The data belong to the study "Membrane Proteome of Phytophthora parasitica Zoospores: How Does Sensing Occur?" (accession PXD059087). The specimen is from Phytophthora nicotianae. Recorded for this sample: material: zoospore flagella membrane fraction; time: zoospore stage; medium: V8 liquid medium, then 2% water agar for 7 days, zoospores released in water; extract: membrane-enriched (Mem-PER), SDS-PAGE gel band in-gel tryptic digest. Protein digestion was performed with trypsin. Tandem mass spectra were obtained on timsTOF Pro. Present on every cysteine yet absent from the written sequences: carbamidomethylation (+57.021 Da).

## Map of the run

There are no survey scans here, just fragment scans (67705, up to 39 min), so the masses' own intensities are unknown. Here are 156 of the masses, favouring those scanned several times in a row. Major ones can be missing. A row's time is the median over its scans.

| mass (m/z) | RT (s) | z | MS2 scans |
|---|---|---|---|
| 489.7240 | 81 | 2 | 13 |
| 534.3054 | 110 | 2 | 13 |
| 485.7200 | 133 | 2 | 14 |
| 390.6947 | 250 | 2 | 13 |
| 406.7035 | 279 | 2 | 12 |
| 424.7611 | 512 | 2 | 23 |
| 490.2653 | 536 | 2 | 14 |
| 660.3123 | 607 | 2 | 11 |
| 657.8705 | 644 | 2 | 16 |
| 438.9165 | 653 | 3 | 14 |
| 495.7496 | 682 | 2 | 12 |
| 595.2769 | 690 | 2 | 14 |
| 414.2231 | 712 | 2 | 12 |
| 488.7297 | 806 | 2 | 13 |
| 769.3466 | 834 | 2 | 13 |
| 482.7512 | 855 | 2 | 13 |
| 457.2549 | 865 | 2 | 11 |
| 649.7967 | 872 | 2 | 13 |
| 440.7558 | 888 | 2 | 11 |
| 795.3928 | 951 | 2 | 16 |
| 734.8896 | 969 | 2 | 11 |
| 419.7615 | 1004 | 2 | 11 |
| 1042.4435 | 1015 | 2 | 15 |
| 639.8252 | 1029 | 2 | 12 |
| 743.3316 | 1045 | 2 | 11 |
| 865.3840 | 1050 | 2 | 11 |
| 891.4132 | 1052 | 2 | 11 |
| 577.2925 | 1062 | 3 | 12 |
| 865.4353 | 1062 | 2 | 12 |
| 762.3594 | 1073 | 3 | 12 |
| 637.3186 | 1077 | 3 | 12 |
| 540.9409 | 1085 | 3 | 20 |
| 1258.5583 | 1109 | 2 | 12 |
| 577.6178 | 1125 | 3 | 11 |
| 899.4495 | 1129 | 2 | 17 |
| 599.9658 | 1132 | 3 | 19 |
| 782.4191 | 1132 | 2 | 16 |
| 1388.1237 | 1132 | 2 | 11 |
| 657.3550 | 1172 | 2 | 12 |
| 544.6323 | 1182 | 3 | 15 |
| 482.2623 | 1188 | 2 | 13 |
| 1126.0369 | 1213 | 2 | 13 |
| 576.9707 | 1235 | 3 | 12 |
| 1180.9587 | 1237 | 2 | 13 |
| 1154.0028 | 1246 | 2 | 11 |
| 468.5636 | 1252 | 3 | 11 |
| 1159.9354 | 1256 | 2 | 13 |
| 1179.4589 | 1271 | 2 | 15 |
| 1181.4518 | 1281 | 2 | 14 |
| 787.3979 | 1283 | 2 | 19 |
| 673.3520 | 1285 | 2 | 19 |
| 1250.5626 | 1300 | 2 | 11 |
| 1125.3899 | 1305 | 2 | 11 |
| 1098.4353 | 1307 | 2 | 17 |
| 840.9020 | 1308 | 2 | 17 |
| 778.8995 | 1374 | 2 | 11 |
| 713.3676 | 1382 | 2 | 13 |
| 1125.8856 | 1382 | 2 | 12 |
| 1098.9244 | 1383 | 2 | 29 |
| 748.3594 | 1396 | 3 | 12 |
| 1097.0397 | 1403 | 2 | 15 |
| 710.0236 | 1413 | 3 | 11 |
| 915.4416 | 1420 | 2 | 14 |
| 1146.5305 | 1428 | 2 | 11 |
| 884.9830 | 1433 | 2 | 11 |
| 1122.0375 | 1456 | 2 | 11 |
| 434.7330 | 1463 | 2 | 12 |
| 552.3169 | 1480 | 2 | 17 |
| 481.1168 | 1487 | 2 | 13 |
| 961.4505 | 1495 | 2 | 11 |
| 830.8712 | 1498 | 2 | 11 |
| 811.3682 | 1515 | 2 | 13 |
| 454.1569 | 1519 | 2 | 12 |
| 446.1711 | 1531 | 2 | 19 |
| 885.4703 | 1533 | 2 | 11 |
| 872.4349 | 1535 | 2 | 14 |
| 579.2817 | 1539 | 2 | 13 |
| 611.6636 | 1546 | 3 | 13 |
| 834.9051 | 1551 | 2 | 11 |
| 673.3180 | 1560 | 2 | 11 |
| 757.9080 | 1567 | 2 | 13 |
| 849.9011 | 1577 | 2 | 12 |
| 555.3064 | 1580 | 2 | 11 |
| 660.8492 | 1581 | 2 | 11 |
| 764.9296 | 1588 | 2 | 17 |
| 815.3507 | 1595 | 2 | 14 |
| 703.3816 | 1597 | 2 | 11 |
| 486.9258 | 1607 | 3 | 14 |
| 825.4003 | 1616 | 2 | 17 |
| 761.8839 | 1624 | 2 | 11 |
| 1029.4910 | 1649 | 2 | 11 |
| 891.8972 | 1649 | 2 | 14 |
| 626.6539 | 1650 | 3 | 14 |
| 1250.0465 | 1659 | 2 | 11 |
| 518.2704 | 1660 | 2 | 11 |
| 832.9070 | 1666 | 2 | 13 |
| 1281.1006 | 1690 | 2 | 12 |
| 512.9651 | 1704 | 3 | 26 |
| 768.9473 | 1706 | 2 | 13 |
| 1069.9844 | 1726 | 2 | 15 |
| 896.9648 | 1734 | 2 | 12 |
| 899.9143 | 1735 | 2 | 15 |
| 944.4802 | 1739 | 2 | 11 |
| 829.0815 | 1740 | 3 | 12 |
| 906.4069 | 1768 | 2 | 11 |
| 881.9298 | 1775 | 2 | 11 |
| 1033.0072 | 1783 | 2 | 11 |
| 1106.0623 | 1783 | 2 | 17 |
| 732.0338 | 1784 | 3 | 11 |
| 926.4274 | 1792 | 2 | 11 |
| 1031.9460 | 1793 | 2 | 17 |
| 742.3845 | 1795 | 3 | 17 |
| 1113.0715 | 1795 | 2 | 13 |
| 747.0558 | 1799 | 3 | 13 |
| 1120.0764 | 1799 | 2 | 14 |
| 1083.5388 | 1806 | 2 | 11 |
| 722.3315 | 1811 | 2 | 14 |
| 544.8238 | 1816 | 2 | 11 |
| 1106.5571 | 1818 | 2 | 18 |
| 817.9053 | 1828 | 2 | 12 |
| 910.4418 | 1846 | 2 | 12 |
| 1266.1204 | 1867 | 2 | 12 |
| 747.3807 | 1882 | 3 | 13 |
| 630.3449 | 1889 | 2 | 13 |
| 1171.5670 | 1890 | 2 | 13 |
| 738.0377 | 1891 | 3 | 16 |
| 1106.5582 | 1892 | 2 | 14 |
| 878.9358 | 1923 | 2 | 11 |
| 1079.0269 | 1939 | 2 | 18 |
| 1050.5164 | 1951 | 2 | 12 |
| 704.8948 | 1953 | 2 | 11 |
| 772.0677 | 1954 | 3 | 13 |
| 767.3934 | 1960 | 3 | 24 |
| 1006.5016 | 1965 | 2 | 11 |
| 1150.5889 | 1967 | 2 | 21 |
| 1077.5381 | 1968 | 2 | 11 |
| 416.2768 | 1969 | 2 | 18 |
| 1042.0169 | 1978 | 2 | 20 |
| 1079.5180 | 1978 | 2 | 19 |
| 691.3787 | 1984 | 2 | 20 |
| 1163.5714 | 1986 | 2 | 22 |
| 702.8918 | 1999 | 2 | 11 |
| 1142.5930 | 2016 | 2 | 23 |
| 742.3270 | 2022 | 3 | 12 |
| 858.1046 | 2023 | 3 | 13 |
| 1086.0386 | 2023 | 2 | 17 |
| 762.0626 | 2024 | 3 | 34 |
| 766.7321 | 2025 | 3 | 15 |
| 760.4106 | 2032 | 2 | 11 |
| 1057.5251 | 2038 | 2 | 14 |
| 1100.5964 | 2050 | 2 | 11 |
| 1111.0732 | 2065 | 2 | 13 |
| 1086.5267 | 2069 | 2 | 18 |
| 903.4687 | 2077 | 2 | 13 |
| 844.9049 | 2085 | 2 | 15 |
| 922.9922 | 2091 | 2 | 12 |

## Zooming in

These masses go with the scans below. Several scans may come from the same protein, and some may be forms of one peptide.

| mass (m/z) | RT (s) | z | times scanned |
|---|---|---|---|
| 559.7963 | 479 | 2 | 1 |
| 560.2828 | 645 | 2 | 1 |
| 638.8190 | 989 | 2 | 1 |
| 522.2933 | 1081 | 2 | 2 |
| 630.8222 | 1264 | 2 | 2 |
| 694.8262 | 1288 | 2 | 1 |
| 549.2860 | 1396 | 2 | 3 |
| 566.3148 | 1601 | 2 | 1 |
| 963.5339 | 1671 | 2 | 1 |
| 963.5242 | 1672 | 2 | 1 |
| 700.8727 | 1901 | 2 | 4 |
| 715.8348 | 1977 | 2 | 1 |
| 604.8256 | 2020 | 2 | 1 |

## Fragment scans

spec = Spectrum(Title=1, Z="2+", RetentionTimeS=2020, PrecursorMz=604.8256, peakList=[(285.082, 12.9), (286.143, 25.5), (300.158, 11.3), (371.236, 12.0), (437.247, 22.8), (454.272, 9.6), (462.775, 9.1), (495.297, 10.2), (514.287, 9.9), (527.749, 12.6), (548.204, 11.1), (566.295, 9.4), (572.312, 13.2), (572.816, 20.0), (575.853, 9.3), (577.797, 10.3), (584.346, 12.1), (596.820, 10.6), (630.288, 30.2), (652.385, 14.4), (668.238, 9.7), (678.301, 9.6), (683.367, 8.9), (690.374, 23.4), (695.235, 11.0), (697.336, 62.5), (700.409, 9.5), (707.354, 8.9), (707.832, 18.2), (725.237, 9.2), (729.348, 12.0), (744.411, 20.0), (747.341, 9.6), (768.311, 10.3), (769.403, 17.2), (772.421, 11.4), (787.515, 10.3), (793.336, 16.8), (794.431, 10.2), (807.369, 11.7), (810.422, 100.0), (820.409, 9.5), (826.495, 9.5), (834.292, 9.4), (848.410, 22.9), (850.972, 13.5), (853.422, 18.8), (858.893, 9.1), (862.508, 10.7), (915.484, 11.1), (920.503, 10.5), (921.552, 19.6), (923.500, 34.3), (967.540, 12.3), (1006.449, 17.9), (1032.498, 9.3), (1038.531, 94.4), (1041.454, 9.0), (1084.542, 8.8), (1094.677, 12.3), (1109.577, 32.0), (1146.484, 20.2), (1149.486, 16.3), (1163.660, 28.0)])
Sequence: VADLLMEYVR
Conf.: secure, 99%
From: Uncharacterized protein (L914_08092, W2NGX3)
Peak annotations: 286.143 b3; 300.158 int. ADL; 437.247 y3; 566.295 y4; 697.336 y5; 810.422 y6; 923.500 y7; 1038.531 y8; 1109.577 y9

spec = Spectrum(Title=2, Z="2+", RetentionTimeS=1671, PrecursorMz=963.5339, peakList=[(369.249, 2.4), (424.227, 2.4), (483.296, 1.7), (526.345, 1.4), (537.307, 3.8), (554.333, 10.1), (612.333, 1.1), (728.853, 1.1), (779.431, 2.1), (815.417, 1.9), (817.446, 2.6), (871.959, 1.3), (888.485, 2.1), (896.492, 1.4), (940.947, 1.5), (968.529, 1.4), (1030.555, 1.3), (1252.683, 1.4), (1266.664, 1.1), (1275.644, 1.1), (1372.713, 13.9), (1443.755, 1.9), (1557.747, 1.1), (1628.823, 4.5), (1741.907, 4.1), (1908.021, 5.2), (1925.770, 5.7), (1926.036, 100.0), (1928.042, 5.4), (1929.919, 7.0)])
Sequence: LAIANAPGSTAAAGGELSLNK
Conf.: probable, 90%
From: Uncharacterized protein (L914_08092, W2NGX3)
Peak annotations: 369.249 b4; 483.296 b5; 537.307 b6-NH3; 554.333 b6; 817.446 y8; 888.485 y9; 896.492 b10; 1030.555 y11; 1275.644 y14; 1372.713 y15; 1443.755 y16; 1628.823 y18; 1741.907 y19; 1926.036 p

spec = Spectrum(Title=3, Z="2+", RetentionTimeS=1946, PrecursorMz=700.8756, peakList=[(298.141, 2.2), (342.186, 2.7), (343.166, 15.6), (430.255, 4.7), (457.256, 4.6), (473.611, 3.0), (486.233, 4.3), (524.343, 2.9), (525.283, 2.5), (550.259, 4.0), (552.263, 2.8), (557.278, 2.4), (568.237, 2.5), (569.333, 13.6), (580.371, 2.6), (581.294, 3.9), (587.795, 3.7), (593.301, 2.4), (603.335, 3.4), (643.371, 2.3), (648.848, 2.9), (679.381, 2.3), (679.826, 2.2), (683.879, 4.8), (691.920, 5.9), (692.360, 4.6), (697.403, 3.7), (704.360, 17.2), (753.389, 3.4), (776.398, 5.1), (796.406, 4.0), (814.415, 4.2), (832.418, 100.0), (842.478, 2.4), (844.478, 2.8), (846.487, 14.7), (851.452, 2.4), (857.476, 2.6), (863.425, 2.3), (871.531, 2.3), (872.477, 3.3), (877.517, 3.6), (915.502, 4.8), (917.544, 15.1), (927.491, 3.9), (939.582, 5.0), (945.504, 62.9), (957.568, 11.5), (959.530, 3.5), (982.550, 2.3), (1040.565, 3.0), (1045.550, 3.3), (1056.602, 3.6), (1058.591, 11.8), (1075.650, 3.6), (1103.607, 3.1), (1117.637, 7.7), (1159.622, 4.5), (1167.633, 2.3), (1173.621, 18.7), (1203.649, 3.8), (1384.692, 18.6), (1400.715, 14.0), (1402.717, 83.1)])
Sequence: NLDILGATAIEDR
Conf.: secure, 99%
From: Phospholipid-transporting ATPase (AM587_10010342, A0A0W8D564)
Peak annotations: 343.166 b3; 569.333 b5; 679.381 b7-H2O; 692.360 p-NH3++; 704.360 y6; 814.415 y8-H2O; 832.418 y8; 927.491 y9-H2O; 945.504 y9; 982.550 b10; 1040.565 y10-H2O; 1058.591 y10; 1173.621 y11

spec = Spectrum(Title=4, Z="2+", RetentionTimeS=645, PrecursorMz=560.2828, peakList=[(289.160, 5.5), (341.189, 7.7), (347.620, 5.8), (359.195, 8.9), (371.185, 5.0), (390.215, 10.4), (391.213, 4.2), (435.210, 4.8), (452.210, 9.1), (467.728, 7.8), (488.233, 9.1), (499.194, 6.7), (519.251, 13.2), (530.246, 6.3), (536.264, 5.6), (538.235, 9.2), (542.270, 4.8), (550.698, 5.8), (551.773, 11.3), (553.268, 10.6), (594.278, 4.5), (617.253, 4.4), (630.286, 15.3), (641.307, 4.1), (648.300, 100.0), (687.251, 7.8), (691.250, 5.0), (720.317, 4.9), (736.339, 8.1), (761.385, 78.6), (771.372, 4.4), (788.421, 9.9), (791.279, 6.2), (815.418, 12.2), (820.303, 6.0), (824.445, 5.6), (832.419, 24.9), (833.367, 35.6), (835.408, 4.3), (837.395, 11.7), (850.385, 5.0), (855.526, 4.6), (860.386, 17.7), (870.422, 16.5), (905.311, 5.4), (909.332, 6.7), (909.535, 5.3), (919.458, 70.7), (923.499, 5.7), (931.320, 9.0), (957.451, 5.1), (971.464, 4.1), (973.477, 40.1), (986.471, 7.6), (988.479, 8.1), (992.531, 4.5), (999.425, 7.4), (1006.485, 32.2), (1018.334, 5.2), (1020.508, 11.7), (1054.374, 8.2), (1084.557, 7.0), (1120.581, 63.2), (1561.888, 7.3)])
Sequence: LSSAIQ[Deamidated]ETGGR
Conf.: probable, 90%
From: Stomatin protein (AM587_10008372, W2MCM2)
Peak annotations: 289.160 y3; 341.189 b4-H2O; 359.195 b4; 390.215 y4; 519.251 y5; 551.773 p-NH3++; 630.286 y6-H2O; 648.300 y6; 761.385 y7; 832.419 y8; 870.422 b9-H2O; 919.458 y9; 988.479 y10-H2O; 1006.485 y10

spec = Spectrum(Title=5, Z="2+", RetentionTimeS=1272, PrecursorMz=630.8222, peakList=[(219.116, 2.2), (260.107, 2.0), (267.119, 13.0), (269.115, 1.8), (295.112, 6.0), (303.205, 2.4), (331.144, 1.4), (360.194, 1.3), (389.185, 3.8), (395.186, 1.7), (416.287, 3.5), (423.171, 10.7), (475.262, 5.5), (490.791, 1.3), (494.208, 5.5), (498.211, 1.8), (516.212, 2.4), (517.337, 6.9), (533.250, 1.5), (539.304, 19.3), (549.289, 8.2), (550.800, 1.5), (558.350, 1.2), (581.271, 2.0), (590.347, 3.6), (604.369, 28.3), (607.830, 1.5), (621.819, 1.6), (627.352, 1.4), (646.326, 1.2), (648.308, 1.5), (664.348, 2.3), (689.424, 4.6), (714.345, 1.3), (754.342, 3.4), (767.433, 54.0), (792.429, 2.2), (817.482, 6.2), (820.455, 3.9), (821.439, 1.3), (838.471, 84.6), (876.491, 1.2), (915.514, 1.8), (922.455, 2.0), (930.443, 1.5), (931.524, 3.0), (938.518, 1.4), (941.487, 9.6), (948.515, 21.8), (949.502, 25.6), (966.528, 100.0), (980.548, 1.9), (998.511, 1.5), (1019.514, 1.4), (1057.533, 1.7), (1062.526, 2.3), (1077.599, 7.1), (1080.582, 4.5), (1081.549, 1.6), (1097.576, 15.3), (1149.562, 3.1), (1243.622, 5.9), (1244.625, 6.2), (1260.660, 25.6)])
Sequence: YMQAYSTLGVK
Conf.: secure, 99%
From: Mitochondrial import inner membrane translocase subunit (AM587_10005682, W2M6H5)
Peak annotations: 260.107 int. MQ; 267.119 a2; 295.112 b2; 303.205 y3; 331.144 int. MQA; 416.287 y4; 423.171 b3; 494.208 b4; 517.337 y5; 549.289 y10++; 604.369 y6; 621.819 p-H2O++; 767.433 y7; 820.455 y8-H2O; 821.439 y8-NH3; 838.471 y8; 948.515 y9-H2O; 949.502 y9-NH3; 966.528 y9; 1097.576 y10

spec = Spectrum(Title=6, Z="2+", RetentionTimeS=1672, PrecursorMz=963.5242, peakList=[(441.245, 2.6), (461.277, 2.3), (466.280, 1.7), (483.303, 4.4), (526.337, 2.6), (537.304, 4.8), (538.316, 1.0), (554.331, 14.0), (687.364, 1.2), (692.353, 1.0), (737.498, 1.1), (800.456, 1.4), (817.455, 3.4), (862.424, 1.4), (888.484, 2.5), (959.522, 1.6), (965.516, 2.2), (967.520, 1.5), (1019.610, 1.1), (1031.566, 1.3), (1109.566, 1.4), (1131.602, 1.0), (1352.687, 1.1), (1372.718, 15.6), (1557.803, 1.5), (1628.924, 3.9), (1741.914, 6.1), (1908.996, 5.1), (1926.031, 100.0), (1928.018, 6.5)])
The same precursor as scan 2 and at about the same time. Shared peaks include scan 2's b5, b6, y8, y9, y15 and y19.
Sequence: LAIANAPGSTAAAGGELSLNK
Conf.: probable, 90%
From: Uncharacterized protein (L914_08092, W2NGX3)
Peak annotations: 461.277 y4; 483.303 b5; 526.337 a6; 537.304 b6-NH3; 554.331 b6; 817.455 y8; 888.484 y9; 959.522 y10; 967.520 b11; 1131.602 y12; 1352.687 b16; 1372.718 y15; 1557.803 y17; 1741.914 y19; 1926.031 p

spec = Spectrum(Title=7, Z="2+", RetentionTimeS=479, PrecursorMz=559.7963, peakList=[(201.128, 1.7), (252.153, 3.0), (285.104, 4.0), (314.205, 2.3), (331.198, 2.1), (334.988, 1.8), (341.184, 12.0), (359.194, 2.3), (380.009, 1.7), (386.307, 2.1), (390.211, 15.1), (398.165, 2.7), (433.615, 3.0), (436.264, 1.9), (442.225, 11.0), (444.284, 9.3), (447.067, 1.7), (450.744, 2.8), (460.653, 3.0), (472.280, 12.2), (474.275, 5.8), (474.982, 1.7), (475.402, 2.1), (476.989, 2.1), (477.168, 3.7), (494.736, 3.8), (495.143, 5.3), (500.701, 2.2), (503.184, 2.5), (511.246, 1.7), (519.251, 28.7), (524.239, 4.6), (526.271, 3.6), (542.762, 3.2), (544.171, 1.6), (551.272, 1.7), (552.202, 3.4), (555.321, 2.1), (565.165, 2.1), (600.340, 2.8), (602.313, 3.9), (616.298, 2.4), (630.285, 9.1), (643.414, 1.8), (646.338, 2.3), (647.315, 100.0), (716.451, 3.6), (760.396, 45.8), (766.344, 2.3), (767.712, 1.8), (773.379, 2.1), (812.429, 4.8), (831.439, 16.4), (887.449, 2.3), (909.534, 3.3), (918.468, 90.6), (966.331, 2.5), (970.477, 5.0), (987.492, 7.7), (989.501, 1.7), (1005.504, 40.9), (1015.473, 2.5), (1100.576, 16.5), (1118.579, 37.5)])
Compared with scan 4, the neutral mass is about 0.97 Da lighter. The peaks in common include that scan's b4, y4 and y5. Moved by the same mass: that scan's y6 to 647.315, y7 to 760.396, y8 to 831.439, y9 to 918.468, y10 to 1005.504.
Sequence: LSSAIQETGGR
Conf.: secure, 99%
From: Stomatin protein (AM587_10008372, W2MCM2)
Peak annotations: 331.198 a4; 341.184 b4-H2O; 359.194 b4; 390.211 y4; 444.284 a5; 472.280 b5; 494.736 y10-NH3++; 519.251 y5; 600.340 b6; 630.285 y6-NH3; 647.315 y6; 760.396 y7; 812.429 b8-H2O; 831.439 y8; 887.449 b9; 918.468 y9; 987.492 y10-H2O; 1005.504 y10; 1118.579 p

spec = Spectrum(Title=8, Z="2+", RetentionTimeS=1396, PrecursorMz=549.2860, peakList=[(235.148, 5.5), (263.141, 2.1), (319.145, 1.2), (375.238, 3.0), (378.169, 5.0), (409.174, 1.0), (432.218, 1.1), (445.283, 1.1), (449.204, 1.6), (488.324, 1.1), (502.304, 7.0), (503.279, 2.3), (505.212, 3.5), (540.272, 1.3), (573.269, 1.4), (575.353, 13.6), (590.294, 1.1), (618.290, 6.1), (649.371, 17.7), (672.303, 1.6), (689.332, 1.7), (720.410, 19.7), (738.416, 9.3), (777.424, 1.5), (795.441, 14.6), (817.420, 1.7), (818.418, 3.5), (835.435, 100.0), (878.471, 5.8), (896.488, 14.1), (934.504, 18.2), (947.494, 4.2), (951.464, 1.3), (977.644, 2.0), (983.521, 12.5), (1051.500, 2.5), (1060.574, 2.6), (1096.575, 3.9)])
Sequence: YVDAFGNIAK
Conf.: secure, 99%
From: Stomatin protein (AM587_10008372, W2MCM2)
Peak annotations: 235.148 a2; 263.141 b2; 319.145 int. FGN; 378.169 b3; 445.283 y4; 449.204 b4; 502.304 y5; 649.371 y6; 720.410 y7; 817.420 y8-H2O; 818.418 y8-NH3; 835.435 y8; 934.504 y9; 951.464 b9
Likely co-fragmented peptide: LSTGYSILSR [z=2] - 375.238 y3; 488.324 y4; 575.353 y5; 738.416 y6; 795.441 y7; 896.488 y8; 983.521 y9

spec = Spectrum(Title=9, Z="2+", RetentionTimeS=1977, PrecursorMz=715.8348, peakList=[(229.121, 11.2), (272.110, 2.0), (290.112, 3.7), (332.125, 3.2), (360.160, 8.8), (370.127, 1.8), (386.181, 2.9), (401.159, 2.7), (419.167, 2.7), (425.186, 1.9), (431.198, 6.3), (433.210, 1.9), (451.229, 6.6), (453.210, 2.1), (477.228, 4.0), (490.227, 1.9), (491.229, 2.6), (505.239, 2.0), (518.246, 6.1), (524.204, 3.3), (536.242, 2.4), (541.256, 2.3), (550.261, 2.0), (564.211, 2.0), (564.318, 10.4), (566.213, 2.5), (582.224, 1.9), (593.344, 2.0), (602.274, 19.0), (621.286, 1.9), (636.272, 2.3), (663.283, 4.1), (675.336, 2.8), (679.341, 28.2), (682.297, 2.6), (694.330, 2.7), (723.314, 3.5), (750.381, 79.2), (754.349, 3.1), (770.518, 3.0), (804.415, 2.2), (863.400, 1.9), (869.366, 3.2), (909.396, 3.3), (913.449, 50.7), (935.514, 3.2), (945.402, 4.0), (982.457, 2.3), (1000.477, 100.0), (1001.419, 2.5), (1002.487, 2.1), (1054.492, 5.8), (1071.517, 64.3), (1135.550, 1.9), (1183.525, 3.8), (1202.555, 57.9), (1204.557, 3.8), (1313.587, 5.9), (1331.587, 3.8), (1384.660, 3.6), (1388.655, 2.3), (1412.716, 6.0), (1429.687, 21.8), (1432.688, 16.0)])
Sequence: VEMASYADLFER
Conf.: secure, 99%
From: Mitochondrial import inner membrane translocase subunit (AM587_10005682, W2M6H5)
Peak annotations: 229.121 b2; 360.160 b3; 431.198 b4; 451.229 y3; 564.318 y4; 663.283 b6-H2O; 679.341 y5; 750.381 y6; 913.449 y7; 982.457 y8-H2O; 1000.477 y8; 1054.492 y9-NH3; 1071.517 y9; 1202.555 y10; 1313.587 y11-H2O; 1331.587 y11

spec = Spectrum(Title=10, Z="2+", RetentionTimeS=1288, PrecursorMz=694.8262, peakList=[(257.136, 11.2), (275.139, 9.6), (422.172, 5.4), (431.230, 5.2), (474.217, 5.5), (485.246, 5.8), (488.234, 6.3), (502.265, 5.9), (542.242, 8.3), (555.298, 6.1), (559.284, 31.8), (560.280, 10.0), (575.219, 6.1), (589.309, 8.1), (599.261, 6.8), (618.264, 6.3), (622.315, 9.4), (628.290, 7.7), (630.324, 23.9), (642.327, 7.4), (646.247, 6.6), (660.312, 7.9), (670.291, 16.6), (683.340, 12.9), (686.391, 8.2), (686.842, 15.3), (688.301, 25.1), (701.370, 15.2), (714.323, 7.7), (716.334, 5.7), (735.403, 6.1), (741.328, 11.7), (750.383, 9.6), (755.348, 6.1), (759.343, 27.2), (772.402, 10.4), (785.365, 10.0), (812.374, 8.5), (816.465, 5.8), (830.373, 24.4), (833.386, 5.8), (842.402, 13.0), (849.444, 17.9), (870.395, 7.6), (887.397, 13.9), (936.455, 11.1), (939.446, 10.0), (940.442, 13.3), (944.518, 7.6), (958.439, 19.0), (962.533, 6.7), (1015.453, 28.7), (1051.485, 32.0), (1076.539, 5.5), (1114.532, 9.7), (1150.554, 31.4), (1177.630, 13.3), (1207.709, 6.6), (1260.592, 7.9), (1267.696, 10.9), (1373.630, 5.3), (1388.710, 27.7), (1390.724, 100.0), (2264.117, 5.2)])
Sequence: EIMDQAAAGAGVQQ
Conf.: secure, 99%
From: Mitochondrial import inner membrane translocase subunit (AM587_10005682, W2M6H5)
Peak annotations: 275.139 y2; 431.230 y4; 485.246 y5-NH3; 502.265 y5; 559.284 y6; 599.261 b5-H2O; 630.324 y7; 660.312 a6; 670.291 b6-H2O; 688.301 b6; 701.370 y8; 741.328 b7-H2O; 759.343 b7; 772.402 y9; 812.374 b8-H2O; 830.373 b8; 887.397 b9; 940.442 b10-H2O; 958.439 b10; 1015.453 b11; 1114.532 b12

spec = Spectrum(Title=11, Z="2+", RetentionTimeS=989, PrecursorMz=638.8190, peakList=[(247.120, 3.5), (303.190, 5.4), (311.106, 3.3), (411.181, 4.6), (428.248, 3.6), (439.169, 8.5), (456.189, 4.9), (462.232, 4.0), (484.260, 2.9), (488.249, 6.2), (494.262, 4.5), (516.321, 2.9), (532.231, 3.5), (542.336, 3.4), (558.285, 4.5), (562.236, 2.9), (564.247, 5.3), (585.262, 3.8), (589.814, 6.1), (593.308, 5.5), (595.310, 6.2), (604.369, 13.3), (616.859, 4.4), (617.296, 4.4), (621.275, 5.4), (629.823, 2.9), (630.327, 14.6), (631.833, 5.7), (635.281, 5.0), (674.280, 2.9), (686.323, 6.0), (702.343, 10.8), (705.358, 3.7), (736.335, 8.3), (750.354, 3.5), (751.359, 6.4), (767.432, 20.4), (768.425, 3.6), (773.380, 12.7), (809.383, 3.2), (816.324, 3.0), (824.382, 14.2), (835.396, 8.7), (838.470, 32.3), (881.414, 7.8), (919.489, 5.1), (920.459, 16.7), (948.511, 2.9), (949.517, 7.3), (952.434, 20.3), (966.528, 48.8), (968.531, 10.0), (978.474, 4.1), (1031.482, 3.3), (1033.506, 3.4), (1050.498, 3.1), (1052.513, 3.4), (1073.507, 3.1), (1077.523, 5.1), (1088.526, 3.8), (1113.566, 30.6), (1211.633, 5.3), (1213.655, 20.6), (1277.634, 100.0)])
Compared with scan 5, the neutral mass is about 15.99 Da heavier. The peaks in common include that scan's y6, y7, y8 and y9. Moved by the same mass: scan 5's b2 to 311.106, b3 to 439.169, y10 to 1113.566.
Sequence: YM[Oxidation]QAYSTLGVK
Conf.: secure, 99%
From: Mitochondrial import inner membrane translocase subunit (AM587_10005682, W2M6H5)
Peak annotations: 311.106 b2; 439.169 b3; 604.369 y6; 767.432 y7; 838.470 y8; 948.511 y9-H2O; 966.528 y9; 1113.566 y10

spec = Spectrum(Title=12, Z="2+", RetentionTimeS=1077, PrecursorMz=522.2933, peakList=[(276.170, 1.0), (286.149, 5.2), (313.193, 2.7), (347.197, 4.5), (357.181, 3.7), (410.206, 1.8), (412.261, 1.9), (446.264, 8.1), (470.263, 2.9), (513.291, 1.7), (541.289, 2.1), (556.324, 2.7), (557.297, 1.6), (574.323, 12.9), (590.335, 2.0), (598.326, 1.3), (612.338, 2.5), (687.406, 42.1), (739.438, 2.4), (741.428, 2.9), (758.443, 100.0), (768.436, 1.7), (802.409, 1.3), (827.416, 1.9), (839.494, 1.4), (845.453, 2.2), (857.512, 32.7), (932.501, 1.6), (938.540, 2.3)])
Sequence: DAVALQVAEK
Conf.: secure, 99%
From: Stomatin protein (AM587_10008372, W2MCM2)
Peak annotations: 347.197 y3; 357.181 b4; 412.261 int. VALQ; 446.264 y4; 470.263 b5; 513.291 p-H2O++; 557.297 y5-NH3; 574.323 y5; 598.326 b6; 687.406 y6; 741.428 y7-NH3; 758.443 y7; 768.436 b8; 839.494 y8-H2O; 857.512 y8

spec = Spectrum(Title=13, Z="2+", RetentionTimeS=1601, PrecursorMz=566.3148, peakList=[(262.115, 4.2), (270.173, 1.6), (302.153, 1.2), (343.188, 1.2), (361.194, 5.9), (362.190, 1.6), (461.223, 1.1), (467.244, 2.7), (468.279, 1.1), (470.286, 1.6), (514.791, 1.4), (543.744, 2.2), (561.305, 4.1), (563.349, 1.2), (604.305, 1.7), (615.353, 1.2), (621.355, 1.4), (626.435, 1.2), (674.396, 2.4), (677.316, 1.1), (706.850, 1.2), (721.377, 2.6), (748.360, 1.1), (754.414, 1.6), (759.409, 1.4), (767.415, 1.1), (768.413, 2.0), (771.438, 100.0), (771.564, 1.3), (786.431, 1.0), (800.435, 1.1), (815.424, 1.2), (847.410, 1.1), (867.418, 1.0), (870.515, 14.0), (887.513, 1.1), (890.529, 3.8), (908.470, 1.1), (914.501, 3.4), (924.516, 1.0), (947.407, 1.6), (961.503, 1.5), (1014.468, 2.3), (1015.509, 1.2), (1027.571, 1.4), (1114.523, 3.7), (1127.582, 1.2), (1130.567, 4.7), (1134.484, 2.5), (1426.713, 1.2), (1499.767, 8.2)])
Sequence: NFVPISVAER
Conf.: probable, 90%
From: Uncharacterized protein (L914_08092, W2NGX3)
Peak annotations: 262.115 b2; 361.194 b3; 561.305 y5; 674.396 y6; 754.414 y7-NH3; 771.438 y7; 870.515 y8

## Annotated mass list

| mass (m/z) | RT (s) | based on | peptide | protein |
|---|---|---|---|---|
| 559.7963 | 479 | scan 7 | LSSAIQETGGR | Stomatin protein (W2MCM2) |
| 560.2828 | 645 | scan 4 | LSSAIQ[Deamidated]ETGGR | Stomatin protein (W2MCM2) |
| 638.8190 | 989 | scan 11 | YM[Oxidation]QAYSTLGVK | Mitochondrial import inner membrane translocase subunit (W2M6H5) |
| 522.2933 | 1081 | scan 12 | DAVALQVAEK | Stomatin protein (W2MCM2) |
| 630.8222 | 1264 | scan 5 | YMQAYSTLGVK | Mitochondrial import inner membrane translocase subunit (W2M6H5) |
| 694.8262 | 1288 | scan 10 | EIMDQAAAGAGVQQ | Mitochondrial import inner membrane translocase subunit (W2M6H5) |
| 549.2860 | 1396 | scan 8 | YVDAFGNIAK | Stomatin protein (W2MCM2) |
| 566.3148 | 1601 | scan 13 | NFVPISVAER | Uncharacterized protein (W2NGX3) |
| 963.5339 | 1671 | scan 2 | LAIANAPGSTAAAGGELSLNK | Uncharacterized protein (W2NGX3) |
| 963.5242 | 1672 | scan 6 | LAIANAPGSTAAAGGELSLNK | Uncharacterized protein (W2NGX3) |
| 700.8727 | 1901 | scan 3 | NLDILGATAIEDR | Phospholipid-transporting ATPase (A0A0W8D564) |
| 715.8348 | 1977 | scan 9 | VEMASYADLFER | Mitochondrial import inner membrane translocase subunit (W2M6H5) |
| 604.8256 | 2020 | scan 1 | VADLLMEYVR | Uncharacterized protein (W2NGX3) |

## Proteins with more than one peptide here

- Scans 1, 2, 6 and 13: 3 peptides of Uncharacterized protein (L914_08092, W2NGX3). These scans cover residues 653-693 of its 1775 residues.
- Scans 4, 7, 8 and 12: 3 peptides of Stomatin protein (AM587_10008372, W2MCM2). These scans cover residues 278-308 of its 376 residues.
- Scans 5, 9, 10 and 11: 3 peptides of Mitochondrial import inner membrane translocase subunit (AM587_10005682, W2M6H5). These scans cover residues 29-40, 73-83 and 90-103 of its 103 residues.